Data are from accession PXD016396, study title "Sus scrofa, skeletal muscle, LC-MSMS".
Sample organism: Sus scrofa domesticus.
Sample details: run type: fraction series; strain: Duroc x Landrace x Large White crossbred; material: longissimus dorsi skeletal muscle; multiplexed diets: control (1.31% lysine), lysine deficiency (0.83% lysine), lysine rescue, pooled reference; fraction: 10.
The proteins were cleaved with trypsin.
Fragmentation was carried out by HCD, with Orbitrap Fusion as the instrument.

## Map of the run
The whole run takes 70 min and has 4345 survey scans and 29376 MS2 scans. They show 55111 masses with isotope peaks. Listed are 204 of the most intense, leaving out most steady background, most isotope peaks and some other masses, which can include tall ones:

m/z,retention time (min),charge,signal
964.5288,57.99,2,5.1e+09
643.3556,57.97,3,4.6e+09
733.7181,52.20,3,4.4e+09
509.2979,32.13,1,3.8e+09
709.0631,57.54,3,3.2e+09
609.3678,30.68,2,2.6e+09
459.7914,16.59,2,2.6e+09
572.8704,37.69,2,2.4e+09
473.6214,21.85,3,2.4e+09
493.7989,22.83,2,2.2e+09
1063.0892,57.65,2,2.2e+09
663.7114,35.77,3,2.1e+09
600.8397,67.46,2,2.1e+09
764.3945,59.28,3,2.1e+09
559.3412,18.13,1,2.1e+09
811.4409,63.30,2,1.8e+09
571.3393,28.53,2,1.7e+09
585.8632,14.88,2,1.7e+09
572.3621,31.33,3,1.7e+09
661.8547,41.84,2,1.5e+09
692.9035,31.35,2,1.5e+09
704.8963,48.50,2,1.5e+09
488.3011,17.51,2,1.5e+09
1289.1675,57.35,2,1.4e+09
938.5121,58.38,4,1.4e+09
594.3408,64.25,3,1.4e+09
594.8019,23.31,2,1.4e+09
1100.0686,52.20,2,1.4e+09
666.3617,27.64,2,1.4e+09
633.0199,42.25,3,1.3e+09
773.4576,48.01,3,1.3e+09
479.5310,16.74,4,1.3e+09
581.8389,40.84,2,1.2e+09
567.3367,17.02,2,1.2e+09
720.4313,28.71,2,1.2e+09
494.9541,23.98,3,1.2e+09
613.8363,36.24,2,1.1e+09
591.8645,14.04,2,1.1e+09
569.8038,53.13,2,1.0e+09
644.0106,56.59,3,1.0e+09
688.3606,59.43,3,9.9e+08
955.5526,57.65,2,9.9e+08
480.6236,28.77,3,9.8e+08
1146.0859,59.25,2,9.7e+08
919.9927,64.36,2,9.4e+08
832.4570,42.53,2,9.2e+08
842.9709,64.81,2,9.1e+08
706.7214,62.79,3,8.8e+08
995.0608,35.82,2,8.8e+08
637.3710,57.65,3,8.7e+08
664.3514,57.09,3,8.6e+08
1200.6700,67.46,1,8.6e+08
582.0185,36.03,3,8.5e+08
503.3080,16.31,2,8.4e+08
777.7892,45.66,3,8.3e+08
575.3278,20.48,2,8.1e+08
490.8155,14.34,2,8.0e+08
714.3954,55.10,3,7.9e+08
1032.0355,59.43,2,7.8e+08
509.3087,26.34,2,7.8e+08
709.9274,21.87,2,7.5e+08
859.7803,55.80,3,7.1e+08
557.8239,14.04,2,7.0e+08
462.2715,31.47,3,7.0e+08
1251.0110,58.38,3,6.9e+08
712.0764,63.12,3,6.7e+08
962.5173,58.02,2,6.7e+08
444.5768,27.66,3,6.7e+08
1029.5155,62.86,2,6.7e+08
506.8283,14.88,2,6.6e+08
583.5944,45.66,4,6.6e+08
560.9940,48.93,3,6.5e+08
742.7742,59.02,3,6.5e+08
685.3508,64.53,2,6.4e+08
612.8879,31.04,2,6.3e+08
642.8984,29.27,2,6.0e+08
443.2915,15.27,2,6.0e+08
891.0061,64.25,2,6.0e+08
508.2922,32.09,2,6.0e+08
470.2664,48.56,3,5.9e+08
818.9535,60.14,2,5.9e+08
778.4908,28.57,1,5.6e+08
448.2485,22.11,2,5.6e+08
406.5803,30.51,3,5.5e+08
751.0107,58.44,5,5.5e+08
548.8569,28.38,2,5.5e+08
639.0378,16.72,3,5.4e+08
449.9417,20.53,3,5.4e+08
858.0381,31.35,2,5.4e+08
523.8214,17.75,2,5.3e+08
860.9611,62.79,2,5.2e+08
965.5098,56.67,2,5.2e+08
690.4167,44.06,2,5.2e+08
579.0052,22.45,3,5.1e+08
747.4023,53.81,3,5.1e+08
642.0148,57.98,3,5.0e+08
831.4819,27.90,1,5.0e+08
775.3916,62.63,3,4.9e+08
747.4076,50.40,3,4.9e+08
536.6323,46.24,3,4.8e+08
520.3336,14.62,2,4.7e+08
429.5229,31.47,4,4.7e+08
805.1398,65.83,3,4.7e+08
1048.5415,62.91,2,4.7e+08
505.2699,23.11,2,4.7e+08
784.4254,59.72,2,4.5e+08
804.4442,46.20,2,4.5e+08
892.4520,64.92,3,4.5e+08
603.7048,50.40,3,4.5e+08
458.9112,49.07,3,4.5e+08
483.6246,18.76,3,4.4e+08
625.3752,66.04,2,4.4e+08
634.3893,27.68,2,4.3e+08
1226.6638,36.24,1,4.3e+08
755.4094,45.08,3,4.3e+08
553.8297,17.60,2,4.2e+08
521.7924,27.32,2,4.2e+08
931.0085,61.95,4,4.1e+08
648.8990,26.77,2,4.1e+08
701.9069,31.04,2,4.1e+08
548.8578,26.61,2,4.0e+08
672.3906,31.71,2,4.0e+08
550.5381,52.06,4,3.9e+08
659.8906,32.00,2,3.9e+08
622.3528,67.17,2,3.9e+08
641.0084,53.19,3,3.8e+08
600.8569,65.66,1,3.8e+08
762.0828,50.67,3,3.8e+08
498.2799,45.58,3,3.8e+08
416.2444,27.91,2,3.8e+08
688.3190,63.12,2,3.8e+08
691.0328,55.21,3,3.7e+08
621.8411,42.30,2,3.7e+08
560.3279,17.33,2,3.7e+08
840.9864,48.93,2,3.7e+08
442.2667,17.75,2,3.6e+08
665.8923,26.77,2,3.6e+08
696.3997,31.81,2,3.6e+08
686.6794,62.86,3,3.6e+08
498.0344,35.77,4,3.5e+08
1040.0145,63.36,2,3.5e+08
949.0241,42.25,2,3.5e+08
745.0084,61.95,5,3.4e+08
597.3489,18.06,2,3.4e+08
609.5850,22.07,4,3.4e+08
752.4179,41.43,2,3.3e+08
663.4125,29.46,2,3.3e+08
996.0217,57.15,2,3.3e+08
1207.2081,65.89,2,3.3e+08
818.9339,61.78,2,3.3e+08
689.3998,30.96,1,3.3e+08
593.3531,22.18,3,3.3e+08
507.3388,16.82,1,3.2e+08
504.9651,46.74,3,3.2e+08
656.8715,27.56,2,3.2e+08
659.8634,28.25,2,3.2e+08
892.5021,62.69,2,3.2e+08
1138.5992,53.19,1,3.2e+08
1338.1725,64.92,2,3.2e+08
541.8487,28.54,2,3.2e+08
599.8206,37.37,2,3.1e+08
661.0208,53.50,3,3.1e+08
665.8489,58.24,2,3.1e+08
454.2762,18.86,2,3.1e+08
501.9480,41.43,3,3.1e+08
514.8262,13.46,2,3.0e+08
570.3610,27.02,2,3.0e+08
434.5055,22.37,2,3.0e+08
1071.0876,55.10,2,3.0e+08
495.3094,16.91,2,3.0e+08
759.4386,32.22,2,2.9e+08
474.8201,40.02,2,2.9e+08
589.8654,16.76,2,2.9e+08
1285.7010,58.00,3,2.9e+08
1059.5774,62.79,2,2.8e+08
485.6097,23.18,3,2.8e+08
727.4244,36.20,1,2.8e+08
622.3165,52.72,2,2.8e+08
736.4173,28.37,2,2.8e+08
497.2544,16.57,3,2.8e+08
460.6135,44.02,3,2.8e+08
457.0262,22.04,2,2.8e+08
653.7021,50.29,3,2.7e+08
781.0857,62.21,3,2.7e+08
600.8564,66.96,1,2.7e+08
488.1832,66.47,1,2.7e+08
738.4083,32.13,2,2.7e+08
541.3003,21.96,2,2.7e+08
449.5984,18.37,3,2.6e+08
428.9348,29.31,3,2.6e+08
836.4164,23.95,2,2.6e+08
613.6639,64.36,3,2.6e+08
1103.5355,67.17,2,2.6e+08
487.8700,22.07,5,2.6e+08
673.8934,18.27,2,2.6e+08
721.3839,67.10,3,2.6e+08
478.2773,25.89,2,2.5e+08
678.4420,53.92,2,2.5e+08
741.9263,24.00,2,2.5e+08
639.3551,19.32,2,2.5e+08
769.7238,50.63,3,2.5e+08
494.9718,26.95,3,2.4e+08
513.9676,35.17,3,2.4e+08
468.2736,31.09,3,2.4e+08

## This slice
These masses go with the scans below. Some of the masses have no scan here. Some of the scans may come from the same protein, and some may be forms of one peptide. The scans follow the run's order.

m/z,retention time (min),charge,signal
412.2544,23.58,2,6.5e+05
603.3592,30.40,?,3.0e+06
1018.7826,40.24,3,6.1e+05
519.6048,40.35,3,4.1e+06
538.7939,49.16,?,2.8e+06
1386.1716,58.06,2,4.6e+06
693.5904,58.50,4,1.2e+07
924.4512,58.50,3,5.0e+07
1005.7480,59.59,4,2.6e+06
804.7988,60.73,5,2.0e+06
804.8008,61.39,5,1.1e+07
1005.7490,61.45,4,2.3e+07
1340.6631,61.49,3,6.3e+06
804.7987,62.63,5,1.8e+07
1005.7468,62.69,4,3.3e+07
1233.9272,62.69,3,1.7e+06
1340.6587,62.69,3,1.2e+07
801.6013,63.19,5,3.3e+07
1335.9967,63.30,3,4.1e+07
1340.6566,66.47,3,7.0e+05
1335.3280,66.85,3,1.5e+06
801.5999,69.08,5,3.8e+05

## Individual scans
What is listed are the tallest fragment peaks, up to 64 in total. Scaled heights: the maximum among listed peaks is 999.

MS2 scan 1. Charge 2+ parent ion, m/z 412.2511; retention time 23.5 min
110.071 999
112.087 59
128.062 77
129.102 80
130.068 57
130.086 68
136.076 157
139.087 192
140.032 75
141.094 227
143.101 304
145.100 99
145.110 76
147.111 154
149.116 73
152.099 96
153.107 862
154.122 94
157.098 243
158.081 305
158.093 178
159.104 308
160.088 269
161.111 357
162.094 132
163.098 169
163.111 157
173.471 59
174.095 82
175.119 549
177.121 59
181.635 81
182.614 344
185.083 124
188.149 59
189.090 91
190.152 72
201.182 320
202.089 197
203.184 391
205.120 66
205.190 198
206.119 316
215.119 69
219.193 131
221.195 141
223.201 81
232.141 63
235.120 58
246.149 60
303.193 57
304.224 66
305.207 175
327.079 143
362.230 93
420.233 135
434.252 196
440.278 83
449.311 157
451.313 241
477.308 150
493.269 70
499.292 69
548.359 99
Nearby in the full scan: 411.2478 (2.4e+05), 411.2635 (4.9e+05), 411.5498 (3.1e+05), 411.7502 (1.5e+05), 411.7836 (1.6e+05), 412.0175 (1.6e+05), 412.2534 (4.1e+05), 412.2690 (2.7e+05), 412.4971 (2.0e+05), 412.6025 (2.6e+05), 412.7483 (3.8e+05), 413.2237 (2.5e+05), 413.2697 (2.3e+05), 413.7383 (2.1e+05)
Matched peaks: no assignments
Best hit: no peptide assigned

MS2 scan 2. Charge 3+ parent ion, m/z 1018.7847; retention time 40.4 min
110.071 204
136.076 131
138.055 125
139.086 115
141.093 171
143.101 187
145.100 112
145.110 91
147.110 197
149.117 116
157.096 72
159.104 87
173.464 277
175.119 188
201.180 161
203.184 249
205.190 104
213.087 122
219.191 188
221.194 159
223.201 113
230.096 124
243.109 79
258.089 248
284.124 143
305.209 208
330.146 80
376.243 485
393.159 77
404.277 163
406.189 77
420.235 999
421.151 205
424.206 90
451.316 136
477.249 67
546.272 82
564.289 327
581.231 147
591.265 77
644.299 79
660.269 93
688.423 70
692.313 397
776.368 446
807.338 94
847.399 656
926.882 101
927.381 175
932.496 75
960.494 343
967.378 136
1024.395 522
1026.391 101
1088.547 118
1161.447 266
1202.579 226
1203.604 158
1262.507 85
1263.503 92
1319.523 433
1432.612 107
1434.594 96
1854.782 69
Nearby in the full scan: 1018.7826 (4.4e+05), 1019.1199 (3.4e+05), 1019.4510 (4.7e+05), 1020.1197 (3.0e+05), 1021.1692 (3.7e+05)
Matched peaks: no assignments
Best hit: no peptide assigned

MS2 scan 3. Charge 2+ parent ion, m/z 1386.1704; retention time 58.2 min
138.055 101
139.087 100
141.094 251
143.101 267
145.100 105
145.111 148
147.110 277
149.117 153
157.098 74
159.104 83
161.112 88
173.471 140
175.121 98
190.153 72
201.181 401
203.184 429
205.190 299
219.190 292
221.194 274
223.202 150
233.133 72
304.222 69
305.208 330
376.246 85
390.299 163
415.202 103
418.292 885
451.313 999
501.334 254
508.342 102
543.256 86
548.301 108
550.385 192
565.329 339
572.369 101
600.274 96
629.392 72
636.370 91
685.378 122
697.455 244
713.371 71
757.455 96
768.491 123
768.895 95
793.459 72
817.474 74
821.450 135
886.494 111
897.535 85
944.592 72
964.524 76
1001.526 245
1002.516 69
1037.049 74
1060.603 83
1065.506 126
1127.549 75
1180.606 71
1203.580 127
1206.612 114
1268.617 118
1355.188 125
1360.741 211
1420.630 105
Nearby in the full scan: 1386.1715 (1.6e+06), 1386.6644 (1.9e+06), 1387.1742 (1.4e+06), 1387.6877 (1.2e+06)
Matched peaks: 451.313 [y1] | 550.385 [y2] | 697.455 [y3] | 768.491 [y4] | 897.535 [y5] | 1060.603 [y6] | 418.292 [b1] | 565.329 [b2] | 636.370 [b3] | 821.450 [b5] | 1065.506 [b7] | 501.334 [b2-CH4SO] | 572.369 [b3-CH4SO] | 629.392 [b4-CH4SO] | 757.455 [b5-CH4SO] | 886.494 [b6-CH4SO] | 1001.526 [b7-CH4SO] | 1203.580 [b9-CH4SO] | 1420.630 [b11-CH4SO] | 390.299 [a1] | 793.459 [a5]
Best hit: (itraq8)-LM(ox)AGQEDSN(deam)GC(cam)INYEAFVK(itraq8) [65%] / (itraq8)-LM(ox)AGQEDSNGC(cam)IN(deam)YEAFVK(itraq8) [20%] / (itraq8)-LM(ox)AGQEDSNGC(cam)INYEAFVK(itraq8) at M+1 [5%]
A deamidated peptide is hard to tell from a heavier isotope of the unmodified one.

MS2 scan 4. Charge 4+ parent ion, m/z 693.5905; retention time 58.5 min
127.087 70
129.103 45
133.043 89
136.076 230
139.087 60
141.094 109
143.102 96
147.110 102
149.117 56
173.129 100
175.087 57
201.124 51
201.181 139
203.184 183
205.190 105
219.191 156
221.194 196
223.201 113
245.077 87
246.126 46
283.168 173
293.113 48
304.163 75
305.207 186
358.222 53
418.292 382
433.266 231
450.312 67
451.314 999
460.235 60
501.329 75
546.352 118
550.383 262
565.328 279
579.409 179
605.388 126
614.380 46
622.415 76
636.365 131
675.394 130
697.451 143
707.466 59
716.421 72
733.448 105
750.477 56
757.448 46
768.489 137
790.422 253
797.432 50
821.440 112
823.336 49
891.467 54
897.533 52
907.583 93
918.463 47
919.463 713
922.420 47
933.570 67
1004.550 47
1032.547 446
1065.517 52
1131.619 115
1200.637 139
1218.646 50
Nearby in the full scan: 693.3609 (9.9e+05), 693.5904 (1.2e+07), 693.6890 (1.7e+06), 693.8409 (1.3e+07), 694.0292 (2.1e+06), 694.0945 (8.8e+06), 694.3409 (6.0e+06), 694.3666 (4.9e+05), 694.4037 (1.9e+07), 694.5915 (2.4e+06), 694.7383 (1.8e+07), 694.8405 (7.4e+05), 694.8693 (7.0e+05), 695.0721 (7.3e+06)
Matched peaks: 451.314 [y1] | 550.383 [y2] | 697.451 [y3] | 768.489 [y4] | 897.533 [y5] | 418.292 [b1] | 565.328 [b2] | 636.365 [b3] | 821.440 [b5] | 1065.517 [b7] | 750.477 [y4-H2O] | 501.329 [b2-CH4SO] | 757.448 [b5-CH4SO] | 133.043 [imm(C(cam))] | 136.076 [imm(Y)]
Best hit: (itraq8)-LM(ox)AGQEDSN(deam)GC(cam)INYEAFVK(itraq8) [70%] / (itraq8)-LM(ox)AGQEDSNGC(cam)IN(deam)YEAFVK(itraq8) [10%] / (itraq8)-LM(ox)AGQEDSNGC(cam)INYEAFVK(itraq8) at M+1 [5%]
A deamidated peptide is hard to tell from a heavier isotope of the unmodified one.

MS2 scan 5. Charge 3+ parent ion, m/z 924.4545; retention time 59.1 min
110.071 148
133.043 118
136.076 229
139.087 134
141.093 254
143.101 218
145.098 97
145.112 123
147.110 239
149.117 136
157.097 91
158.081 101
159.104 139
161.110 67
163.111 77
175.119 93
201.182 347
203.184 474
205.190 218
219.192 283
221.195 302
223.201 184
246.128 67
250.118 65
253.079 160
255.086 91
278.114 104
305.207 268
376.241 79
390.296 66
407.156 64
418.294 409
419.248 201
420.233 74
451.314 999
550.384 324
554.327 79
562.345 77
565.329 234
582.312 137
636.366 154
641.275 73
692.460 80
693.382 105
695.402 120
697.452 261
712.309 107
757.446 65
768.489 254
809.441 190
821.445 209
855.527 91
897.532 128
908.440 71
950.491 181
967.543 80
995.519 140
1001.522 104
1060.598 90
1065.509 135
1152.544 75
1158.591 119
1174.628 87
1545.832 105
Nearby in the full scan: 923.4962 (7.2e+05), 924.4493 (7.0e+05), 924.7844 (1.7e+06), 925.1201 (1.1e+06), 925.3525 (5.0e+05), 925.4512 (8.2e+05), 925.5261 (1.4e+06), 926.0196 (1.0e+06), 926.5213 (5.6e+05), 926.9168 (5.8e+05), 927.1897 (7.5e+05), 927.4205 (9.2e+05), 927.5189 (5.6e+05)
Matched peaks: 451.314 [y1] | 550.384 [y2] | 697.452 [y3] | 768.489 [y4] | 897.532 [y5] | 1060.598 [y6] | 1174.628 [y7] | 418.294 [b1] | 565.329 [b2] | 636.366 [b3] | 693.382 [b4] | 821.445 [b5] | 950.491 [b6] | 1065.509 [b7] | 1152.544 [b8] | 757.446 [b5-CH4SO] | 1001.522 [b7-CH4SO] | 390.296 [a1] | 407.156 [NYE internal] | 133.043 [imm(C(cam))] | 136.076 [imm(Y)]
Best hit: (itraq8)-LM(ox)AGQEDSNGC(cam)INYEAFVK(itraq8) at M+1 [50%] / (itraq8)-LM(ox)AGQEDSN(deam)GC(cam)INYEAFVK(itraq8) [40%] / anything else [10%]
A deamidated peptide is hard to tell from a heavier isotope of the unmodified one.

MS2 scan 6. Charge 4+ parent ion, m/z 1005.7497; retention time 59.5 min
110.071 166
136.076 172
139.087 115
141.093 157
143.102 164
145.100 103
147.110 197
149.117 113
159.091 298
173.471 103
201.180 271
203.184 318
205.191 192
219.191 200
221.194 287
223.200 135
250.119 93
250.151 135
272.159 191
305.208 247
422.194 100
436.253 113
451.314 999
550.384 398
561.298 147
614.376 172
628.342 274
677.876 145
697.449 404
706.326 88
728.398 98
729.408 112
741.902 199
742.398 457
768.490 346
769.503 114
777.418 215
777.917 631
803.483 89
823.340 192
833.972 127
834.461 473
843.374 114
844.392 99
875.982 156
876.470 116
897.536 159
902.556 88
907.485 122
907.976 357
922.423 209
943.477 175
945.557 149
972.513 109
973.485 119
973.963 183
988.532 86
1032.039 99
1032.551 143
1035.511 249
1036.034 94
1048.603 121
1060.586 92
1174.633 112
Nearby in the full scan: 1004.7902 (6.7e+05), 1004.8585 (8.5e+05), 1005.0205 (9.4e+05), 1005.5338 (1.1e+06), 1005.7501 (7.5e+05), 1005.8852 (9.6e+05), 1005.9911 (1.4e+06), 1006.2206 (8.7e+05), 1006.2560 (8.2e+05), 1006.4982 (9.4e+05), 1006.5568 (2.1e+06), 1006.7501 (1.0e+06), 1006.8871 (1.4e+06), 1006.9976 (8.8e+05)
Matched peaks: 451.314 [y1] | 550.384 [y2] | 697.449 [y3] | 768.490 [y4] | 897.536 [y5] | 1060.586 [y6] | 1174.633 [y7] | 436.253 [b1] | 628.342 [b5^2+] | 677.876 [b6^2+] | 742.398 [b7^2+] | 777.917 [b8^2+] | 834.461 [b9^2+] | 907.976 [b10^2+] | 1036.034 [b13^2+] | 136.076 [imm(Y)]
Best hit: (itraq8)-MK(itraq8)EEEVEALM(ox)AGQEDSNGC(cam)INYEAFVK(itraq8) [99%]

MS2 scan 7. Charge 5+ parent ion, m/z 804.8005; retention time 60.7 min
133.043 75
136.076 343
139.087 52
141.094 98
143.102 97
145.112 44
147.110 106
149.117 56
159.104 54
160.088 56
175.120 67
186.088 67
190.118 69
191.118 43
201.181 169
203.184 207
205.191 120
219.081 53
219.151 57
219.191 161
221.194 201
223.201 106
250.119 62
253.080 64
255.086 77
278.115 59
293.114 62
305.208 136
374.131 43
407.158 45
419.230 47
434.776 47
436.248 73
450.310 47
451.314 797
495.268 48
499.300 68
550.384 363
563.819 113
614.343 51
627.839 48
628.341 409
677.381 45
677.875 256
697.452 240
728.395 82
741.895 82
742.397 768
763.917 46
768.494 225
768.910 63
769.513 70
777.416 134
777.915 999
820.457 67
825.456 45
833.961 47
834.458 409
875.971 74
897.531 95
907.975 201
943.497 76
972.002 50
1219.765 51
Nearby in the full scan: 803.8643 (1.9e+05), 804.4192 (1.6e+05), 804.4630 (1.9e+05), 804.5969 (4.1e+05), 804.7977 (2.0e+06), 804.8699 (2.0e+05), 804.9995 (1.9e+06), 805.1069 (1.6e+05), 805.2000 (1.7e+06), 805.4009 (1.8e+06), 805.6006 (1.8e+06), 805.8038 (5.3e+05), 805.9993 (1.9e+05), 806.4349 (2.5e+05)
The same neutral mass as scan 6, at another charge. The peaks in common include scan 6's b8^2+, b9^2+, b10^2+, y1, y2, y3, y4 and y5.
Matched peaks: 451.314 [y1] | 550.384 [y2] | 697.452 [y3] | 768.494 [y4] | 897.531 [y5] | 436.248 [b1] | 434.776 [b2^2+] | 499.300 [b3^2+] | 563.819 [b4^2+] | 628.341 [b5^2+] | 677.875 [b6^2+] | 742.397 [b7^2+] | 777.915 [b8^2+] | 834.458 [b9^2+] | 907.975 [b10^2+] | 943.497 [b11^2+] | 972.002 [b12^2+] | 768.910 [b8-H2O^2+] | 825.456 [b9-H2O^2+] | 186.088 [GQ internal] | 219.081 [M(ox)A internal] | 250.119 [NY-CO internal] | 278.115 [NY internal] | 293.114 [YE internal] | 374.131 [DSNG internal] | 133.043 [imm(C(cam))] | 136.076 [imm(Y)]
Best hit: (itraq8)-MK(itraq8)EEEVEALM(ox)AGQEDSNGC(cam)INYEAFVK(itraq8) [99%]

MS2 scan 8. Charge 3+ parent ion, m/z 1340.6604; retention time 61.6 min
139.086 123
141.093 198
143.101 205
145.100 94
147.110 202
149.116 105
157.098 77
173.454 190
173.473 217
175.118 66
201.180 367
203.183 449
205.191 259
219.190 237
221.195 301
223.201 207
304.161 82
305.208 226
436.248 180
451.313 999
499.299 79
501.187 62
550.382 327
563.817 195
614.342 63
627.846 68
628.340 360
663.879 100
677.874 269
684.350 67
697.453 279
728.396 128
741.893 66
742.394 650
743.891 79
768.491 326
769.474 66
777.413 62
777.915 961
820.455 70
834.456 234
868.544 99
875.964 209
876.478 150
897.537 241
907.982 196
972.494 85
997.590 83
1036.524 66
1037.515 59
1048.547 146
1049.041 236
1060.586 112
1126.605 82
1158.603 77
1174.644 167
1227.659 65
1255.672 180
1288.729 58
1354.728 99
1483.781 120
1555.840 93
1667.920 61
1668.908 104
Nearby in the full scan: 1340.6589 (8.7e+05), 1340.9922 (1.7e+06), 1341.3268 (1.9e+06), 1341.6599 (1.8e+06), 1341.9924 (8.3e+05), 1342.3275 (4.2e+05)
The same neutral mass as scan 7, at another charge. Recurring here: scan 7's b8^2+, b9^2+, b10^2+, y1, y2, y3, y4 and y5.
Matched peaks: 451.313 [y1] | 550.382 [y2] | 697.453 [y3] | 768.491 [y4] | 897.537 [y5] | 1060.586 [y6] | 1174.644 [y7] | 436.248 [b1] | 868.544 [b2] | 997.590 [b3] | 499.299 [b3^2+] | 563.817 [b4^2+] | 1255.672 [b5] | 628.340 [b5^2+] | 1354.728 [b6] | 677.874 [b6^2+] | 1483.781 [b7] | 742.394 [b7^2+] | 777.915 [b8^2+] | 1667.920 [b9] | 834.456 [b9^2+] | 907.982 [b10^2+] | 743.891 [y10-H2O^2+] | 305.208 [intact tag]
Best hit: (itraq8)-MK(itraq8)EEEVEALM(ox)AGQEDSNGC(cam)INYEAFVK(itraq8) [99%]

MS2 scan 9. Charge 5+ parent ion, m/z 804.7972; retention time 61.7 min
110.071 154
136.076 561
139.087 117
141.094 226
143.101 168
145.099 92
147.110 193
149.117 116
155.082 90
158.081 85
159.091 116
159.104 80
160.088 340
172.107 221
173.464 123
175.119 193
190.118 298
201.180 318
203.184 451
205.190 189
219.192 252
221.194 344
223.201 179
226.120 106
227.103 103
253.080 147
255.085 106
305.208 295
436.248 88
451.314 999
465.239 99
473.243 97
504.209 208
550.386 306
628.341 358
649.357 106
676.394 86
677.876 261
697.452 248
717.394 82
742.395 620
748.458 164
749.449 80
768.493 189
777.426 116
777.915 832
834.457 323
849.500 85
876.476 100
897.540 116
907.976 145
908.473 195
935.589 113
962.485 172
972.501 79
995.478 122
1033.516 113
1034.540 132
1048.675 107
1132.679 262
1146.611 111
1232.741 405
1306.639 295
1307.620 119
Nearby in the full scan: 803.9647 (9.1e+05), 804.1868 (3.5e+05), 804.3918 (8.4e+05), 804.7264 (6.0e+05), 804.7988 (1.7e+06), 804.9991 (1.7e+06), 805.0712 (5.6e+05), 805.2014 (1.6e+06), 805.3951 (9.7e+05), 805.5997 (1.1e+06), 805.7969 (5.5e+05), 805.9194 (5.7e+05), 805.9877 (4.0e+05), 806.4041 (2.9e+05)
The same neutral mass as scan 8, at another charge and at about the same time. Shared peaks include that scan's b8^2+, b9^2+, b10^2+, y1, y2, y3, y4 and y5.
Matched peaks: 451.314 [y1] | 550.386 [y2] | 697.452 [y3] | 768.493 [y4] | 897.540 [y5] | 436.248 [b1] | 628.341 [b5^2+] | 677.876 [b6^2+] | 742.395 [b7^2+] | 777.915 [b8^2+] | 834.457 [b9^2+] | 907.976 [b10^2+] | 136.076 [imm(Y)] | 908.473 [b10^2+ isotope]
Best hit: (itraq8)-MK(itraq8)EEEVEALM(ox)AGQEDSNGC(cam)INYEAFVK(itraq8) [90%]

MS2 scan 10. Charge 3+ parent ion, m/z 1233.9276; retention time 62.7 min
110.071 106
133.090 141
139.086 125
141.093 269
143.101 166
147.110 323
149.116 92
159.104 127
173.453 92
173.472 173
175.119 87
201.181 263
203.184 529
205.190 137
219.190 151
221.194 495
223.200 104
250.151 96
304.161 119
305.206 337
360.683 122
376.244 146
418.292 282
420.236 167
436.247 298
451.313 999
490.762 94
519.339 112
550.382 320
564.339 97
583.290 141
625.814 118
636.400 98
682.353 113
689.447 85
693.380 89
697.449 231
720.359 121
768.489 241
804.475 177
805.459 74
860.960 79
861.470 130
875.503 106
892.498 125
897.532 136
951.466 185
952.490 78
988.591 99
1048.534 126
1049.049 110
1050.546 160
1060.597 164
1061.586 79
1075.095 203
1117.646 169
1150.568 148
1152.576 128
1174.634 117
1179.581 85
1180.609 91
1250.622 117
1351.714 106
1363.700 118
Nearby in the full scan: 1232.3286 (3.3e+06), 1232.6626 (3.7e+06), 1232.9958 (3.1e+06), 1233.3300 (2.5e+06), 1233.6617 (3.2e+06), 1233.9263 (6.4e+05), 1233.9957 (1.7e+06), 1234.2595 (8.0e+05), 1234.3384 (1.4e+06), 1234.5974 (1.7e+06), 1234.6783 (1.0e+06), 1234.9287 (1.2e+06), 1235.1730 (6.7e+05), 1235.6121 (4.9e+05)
Against scan 9, this peptide measures about 320.19 Da lighter. Recurring here: scan 9's y1, y2, y3, y4 and y5.
Matched peaks: 451.313 [y1] | 550.382 [y2] | 697.449 [y3] | 768.489 [y4] | 897.532 [y5] | 1060.597 [y6] | 1174.634 [y7] | 564.339 [b2] | 693.380 [b3] | 951.466 [b5] | 1050.546 [b6] | 1179.581 [b7] | 1250.622 [b8] | 625.814 [b8^2+] | 1363.700 [b9] | 682.353 [b9^2+]
Best hit: MK(itraq8)EEEVEALMAGQEDSNGC(cam)INYEAFVK(itraq8) [99%]

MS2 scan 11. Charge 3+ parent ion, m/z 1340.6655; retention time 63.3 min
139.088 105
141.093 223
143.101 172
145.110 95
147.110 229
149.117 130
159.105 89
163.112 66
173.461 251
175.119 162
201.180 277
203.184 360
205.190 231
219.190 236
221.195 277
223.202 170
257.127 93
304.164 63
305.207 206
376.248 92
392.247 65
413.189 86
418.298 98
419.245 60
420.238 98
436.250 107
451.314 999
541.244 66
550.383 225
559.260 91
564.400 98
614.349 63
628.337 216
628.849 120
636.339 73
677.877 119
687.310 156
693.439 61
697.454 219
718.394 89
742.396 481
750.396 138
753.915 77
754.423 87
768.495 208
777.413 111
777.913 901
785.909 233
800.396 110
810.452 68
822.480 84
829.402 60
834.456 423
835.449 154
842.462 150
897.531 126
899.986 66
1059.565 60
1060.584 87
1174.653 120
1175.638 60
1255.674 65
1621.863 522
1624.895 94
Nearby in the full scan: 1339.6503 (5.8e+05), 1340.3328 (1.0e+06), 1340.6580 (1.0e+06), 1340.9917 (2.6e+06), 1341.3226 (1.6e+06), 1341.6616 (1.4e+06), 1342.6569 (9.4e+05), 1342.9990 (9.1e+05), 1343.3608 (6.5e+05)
Same neutral mass as scan 6, at another charge, but 4 min later. Shared peaks include scan 6's b9^2+, y1, y2, y3, y4, y5, y6 and y7.
Matched peaks: 451.314 [y1] | 550.383 [y2] | 697.454 [y3] | 768.495 [y4] | 897.531 [y5] | 1060.584 [y6] | 1174.653 [y7] | 436.250 [b1] | 1255.674 [b5] | 628.337 [b5^2+] | 677.877 [b6^2+] | 742.396 [b7^2+] | 777.913 [b8^2+] | 834.456 [b9^2+]
Best hit: (itraq8)-MK(itraq8)EEEVEALM(ox)AGQEDSNGC(cam)INYEAFVK(itraq8) [99%]

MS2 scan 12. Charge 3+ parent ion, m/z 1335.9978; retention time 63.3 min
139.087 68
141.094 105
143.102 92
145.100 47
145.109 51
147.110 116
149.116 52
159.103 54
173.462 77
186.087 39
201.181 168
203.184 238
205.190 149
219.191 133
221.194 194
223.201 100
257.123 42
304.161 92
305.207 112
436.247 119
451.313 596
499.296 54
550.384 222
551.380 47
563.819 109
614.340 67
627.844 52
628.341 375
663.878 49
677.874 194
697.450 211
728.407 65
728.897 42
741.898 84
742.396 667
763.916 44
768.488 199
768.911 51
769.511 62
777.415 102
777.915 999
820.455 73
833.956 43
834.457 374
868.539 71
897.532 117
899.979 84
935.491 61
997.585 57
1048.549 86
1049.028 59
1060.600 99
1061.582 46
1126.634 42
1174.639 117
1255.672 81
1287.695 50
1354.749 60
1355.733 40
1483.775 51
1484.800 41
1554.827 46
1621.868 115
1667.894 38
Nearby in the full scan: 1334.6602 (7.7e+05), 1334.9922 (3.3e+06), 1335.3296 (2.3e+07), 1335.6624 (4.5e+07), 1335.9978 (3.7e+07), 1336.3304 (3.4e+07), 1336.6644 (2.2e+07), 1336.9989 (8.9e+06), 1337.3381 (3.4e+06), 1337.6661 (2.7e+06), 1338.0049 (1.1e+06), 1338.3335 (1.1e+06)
Matched peaks: no assignments
Best hit: no peptide assigned

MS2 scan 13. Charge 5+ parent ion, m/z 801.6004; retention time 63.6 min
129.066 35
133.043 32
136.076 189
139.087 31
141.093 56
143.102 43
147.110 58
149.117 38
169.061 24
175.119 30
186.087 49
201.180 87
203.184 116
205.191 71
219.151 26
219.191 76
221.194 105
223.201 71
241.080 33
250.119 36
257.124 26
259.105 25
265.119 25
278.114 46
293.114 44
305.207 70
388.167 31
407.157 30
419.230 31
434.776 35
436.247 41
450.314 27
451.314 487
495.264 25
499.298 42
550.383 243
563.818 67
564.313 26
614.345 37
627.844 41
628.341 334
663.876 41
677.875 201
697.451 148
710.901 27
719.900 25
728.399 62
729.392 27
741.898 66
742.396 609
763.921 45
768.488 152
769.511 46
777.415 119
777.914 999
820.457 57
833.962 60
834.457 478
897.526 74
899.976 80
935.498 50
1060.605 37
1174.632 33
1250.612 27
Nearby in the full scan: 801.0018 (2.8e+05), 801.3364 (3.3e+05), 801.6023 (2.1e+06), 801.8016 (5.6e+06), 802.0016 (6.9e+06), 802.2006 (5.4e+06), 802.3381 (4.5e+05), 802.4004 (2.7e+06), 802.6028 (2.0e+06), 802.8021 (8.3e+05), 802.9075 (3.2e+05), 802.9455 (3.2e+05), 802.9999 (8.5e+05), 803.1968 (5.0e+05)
Against scan 10, the neutral mass is about 304.20 Da heavier. Recurring here: scan 10's y1, y2, y3, y4, y5 and y7. Shifted by that mass, divided by the ion's charge: that scan's b8^2+ to 777.914, b9^2+ to 834.457.
Matched peaks: 451.314 [y1] | 550.383 [y2] | 697.451 [y3] | 768.488 [y4] | 897.526 [y5] | 1174.632 [y7] | 436.247 [b1] | 434.776 [b2^2+] | 499.298 [b3^2+] | 563.818 [b4^2+] | 628.341 [b5^2+] | 677.875 [b6^2+] | 742.396 [b7^2+] | 777.914 [b8^2+] | 834.457 [b9^2+] | 899.976 [b10^2+] | 935.498 [b11^2+] | 1250.612 [b17^2+] | 129.066 [AG internal] | 186.087 [GQ internal] | 250.119 [NY-CO internal] | 257.124 [AGQ internal] | 265.119 [YE-CO internal] | 278.114 [NY internal] | 293.114 [YE internal] | 133.043 [imm(C(cam))] | 136.076 [imm(Y)]
Best hit: (itraq8)-MK(itraq8)EEEVEALMAGQEDSNGC(cam)INYEAFVK(itraq8) [99%]

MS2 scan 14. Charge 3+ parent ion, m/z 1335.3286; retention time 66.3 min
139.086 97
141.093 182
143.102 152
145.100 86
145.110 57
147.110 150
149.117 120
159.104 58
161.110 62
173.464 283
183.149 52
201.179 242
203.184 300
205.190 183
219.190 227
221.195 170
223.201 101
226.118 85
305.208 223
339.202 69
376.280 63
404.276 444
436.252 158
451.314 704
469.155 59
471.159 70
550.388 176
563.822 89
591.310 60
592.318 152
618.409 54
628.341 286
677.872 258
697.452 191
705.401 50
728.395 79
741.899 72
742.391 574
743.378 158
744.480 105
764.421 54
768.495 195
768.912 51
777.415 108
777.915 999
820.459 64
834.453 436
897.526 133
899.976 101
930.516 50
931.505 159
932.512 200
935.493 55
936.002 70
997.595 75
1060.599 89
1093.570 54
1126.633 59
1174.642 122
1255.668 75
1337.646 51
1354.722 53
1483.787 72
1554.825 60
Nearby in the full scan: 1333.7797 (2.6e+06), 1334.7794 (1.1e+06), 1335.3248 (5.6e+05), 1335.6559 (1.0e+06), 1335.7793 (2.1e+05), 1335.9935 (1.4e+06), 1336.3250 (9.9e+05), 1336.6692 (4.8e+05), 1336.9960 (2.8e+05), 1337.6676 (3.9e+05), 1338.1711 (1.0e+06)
The same neutral mass as scan 13, at another charge, but 3 min later. The peaks in common include scan 13's b10^2+, b11^2+, y1, y2, y3, y4, y5 and y7.
Matched peaks: 451.314 [y1] | 550.388 [y2] | 697.452 [y3] | 768.495 [y4] | 897.526 [y5] | 1060.599 [y6] | 1174.642 [y7] | 436.252 [b1] | 997.595 [b3] | 1126.633 [b4] | 563.822 [b4^2+] | 1255.668 [b5] | 628.341 [b5^2+] | 677.872 [b6^2+] | 1483.787 [b7] | 742.391 [b7^2+] | 1554.825 [b8] | 777.915 [b8^2+] | 834.453 [b9^2+] | 899.976 [b10^2+] | 935.493 [b11^2+] | 768.912 [b8-H2O^2+] | 936.002 [b11^2+ isotope]
Best hit: (itraq8)-MK(itraq8)EEEVEALMAGQEDSNGC(cam)INYEAFVK(itraq8) [99%]

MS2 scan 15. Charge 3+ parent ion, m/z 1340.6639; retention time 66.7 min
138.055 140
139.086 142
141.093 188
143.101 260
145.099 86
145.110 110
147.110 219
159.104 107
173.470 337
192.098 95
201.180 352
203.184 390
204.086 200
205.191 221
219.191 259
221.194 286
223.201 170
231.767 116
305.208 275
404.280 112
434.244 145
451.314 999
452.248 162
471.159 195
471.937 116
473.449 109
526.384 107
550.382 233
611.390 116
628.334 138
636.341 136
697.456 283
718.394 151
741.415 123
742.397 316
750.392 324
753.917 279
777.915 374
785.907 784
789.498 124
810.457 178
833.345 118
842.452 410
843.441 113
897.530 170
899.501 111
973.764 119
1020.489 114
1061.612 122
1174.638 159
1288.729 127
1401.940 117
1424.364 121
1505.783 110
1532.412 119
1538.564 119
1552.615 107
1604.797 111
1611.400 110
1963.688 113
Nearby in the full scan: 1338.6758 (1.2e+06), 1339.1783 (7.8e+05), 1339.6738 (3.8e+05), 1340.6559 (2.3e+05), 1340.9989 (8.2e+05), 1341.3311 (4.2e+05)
Same neutral mass as scan 6, in a different charge state, but 7 min later. A modification may sit on another residue here, which would move the fragments between the two sites. The peaks in common include scan 6's y1, y2, y3, y5 and y7.
Matched peaks: 451.314 [y1] | 550.382 [y2] | 697.456 [y3] | 897.530 [y5] | 1174.638 [y7] | 452.248 [b1] | 636.341 [b5^2+] | 750.392 [b7^2+] | 785.907 [b8^2+] | 842.452 [b9^2+]
Best hit: (itraq8)-M(ox)K(itraq8)EEEVEALMAGQEDSNGC(cam)INYEAFVK(itraq8) [90%]

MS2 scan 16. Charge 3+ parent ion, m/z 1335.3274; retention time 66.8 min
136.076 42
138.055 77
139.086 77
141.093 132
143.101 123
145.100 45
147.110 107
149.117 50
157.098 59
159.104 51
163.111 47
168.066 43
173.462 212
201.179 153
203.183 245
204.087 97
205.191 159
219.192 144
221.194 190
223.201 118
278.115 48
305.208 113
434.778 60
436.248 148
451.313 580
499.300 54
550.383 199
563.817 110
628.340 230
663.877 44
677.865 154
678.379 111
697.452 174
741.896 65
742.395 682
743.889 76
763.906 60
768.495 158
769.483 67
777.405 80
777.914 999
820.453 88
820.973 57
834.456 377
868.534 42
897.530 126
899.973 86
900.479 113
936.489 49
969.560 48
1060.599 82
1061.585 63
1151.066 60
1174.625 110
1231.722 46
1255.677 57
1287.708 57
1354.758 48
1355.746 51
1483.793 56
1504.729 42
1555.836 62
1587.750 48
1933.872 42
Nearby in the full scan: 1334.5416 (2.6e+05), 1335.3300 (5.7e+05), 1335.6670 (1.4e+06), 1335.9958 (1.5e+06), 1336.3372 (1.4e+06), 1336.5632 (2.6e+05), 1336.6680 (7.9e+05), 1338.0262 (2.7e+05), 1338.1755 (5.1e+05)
Same precursor as scan 14 and at about the same time. Shared peaks include that scan's b10^2+, y1, y2, y3, y4, y5, y6 and y7.
Matched peaks: 451.313 [y1] | 550.383 [y2] | 697.452 [y3] | 768.495 [y4] | 897.530 [y5] | 1060.599 [y6] | 1174.625 [y7] | 1287.708 [y8] | 436.248 [b1] | 868.534 [b2] | 434.778 [b2^2+] | 499.300 [b3^2+] | 563.817 [b4^2+] | 1255.677 [b5] | 628.340 [b5^2+] | 1354.758 [b6] | 677.865 [b6^2+] | 1483.793 [b7] | 742.395 [b7^2+] | 777.914 [b8^2+] | 834.456 [b9^2+] | 899.973 [b10^2+] | 743.889 [y10-H2O^2+] | 136.076 [imm(Y)] | 900.479 [b10^2+ isotope]
Best hit: (itraq8)-MK(itraq8)EEEVEALMAGQEDSNGC(cam)INYEAFVK(itraq8) [99%]

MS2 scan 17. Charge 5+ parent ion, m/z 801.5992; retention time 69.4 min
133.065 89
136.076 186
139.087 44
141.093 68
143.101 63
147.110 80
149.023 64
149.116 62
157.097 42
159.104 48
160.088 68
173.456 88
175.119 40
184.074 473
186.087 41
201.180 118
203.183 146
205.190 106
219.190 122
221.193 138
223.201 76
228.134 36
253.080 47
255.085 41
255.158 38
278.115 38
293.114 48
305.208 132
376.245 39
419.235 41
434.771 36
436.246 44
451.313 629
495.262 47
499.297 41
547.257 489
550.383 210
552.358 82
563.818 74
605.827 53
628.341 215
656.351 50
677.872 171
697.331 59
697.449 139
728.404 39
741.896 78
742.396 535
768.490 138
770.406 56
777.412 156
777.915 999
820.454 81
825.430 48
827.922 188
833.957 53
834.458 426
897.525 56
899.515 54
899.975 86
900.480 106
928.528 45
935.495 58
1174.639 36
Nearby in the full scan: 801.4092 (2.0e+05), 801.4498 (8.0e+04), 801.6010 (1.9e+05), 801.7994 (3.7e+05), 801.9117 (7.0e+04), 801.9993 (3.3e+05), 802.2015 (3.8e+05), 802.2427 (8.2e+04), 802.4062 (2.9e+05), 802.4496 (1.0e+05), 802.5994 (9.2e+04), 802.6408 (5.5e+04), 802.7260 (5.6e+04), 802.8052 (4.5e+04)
Same neutral mass as scan 16, in a different charge state, but 3 min later. Recurring here: scan 16's b9^2+, b10^2+, y1, y2, y3, y4, y5 and y7.
Matched peaks: 451.313 [y1] | 550.383 [y2] | 697.449 [y3] | 768.490 [y4] | 897.525 [y5] | 1174.639 [y7] | 436.246 [b1] | 434.771 [b2^2+] | 499.297 [b3^2+] | 563.818 [b4^2+] | 628.341 [b5^2+] | 677.872 [b6^2+] | 742.396 [b7^2+] | 777.915 [b8^2+] | 834.458 [b9^2+] | 899.975 [b10^2+] | 935.495 [b11^2+] | 186.087 [GQ internal] | 228.134 [IN internal] | 293.114 [YE internal] | 136.076 [imm(Y)] | 305.208 [intact tag] | 900.480 [b10^2+ isotope]
Best hit: (itraq8)-MK(itraq8)EEEVEALMAGQEDSNGC(cam)INYEAFVK(itraq8) [99%]

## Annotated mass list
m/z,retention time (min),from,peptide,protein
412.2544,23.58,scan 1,not assigned,-
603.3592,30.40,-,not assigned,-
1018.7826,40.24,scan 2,not assigned,-
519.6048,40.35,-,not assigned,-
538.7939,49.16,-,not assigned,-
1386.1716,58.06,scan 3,(itraq8)-LM(ox)AGQEDSN(deam)GC(cam)INYEAFVK(itraq8) (uncertain),"Myosin light chain 1/3, skeletal muscle isoform (A0A4X1UWV2)"
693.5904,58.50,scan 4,(itraq8)-LM(ox)AGQEDSN(deam)GC(cam)INYEAFVK(itraq8) (uncertain),"Myosin light chain 1/3, skeletal muscle isoform (A0A4X1UWV2)"
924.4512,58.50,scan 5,(itraq8)-LM(ox)AGQEDSNGC(cam)INYEAFVK(itraq8) at M+1 (uncertain),"Myosin light chain 1/3, skeletal muscle isoform (A0A4X1UWV2)"
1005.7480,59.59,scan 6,(itraq8)-MK(itraq8)EEEVEALM(ox)AGQEDSNGC(cam)INYEAFVK(itraq8),"Myosin light chain 1/3, skeletal muscle isoform (A0A4X1UWV2)"
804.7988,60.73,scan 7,(itraq8)-MK(itraq8)EEEVEALM(ox)AGQEDSNGC(cam)INYEAFVK(itraq8),"Myosin light chain 1/3, skeletal muscle isoform (A0A4X1UWV2)"
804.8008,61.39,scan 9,(itraq8)-MK(itraq8)EEEVEALM(ox)AGQEDSNGC(cam)INYEAFVK(itraq8),"Myosin light chain 1/3, skeletal muscle isoform (A0A4X1UWV2)"
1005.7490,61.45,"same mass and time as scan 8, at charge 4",(itraq8)-MK(itraq8)EEEVEALM(ox)AGQEDSNGC(cam)INYEAFVK(itraq8),"Myosin light chain 1/3, skeletal muscle isoform (A0A4X1UWV2)"
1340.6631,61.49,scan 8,(itraq8)-MK(itraq8)EEEVEALM(ox)AGQEDSNGC(cam)INYEAFVK(itraq8),"Myosin light chain 1/3, skeletal muscle isoform (A0A4X1UWV2)"
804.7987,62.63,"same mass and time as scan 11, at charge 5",(itraq8)-MK(itraq8)EEEVEALM(ox)AGQEDSNGC(cam)INYEAFVK(itraq8),"Myosin light chain 1/3, skeletal muscle isoform (A0A4X1UWV2)"
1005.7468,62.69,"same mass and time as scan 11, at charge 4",(itraq8)-MK(itraq8)EEEVEALM(ox)AGQEDSNGC(cam)INYEAFVK(itraq8),"Myosin light chain 1/3, skeletal muscle isoform (A0A4X1UWV2)"
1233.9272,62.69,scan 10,MK(itraq8)EEEVEALMAGQEDSNGC(cam)INYEAFVK(itraq8),"Myosin light chain 1/3, skeletal muscle isoform (A0A4X1UWV2)"
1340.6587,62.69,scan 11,(itraq8)-MK(itraq8)EEEVEALM(ox)AGQEDSNGC(cam)INYEAFVK(itraq8),"Myosin light chain 1/3, skeletal muscle isoform (A0A4X1UWV2)"
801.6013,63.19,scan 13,(itraq8)-MK(itraq8)EEEVEALMAGQEDSNGC(cam)INYEAFVK(itraq8),"Myosin light chain 1/3, skeletal muscle isoform (A0A4X1UWV2)"
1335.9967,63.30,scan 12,not assigned,-
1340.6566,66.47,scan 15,(itraq8)-M(ox)K(itraq8)EEEVEALMAGQEDSNGC(cam)INYEAFVK(itraq8),"Myosin light chain 1/3, skeletal muscle isoform (A0A4X1UWV2)"
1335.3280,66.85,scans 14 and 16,(itraq8)-MK(itraq8)EEEVEALMAGQEDSNGC(cam)INYEAFVK(itraq8),"Myosin light chain 1/3, skeletal muscle isoform (A0A4X1UWV2)"
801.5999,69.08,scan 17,(itraq8)-MK(itraq8)EEEVEALMAGQEDSNGC(cam)INYEAFVK(itraq8),"Myosin light chain 1/3, skeletal muscle isoform (A0A4X1UWV2)"

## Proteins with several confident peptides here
- Scans 3, 4, 5, 6, 7, 8, 9, 10, 11, 13, 14, 15, 16 and 17: 2 peptides of Myosin light chain 1/3, skeletal muscle isoform (A0A4X1UWV2). These scans cover residues 286-312 of its 317 residues.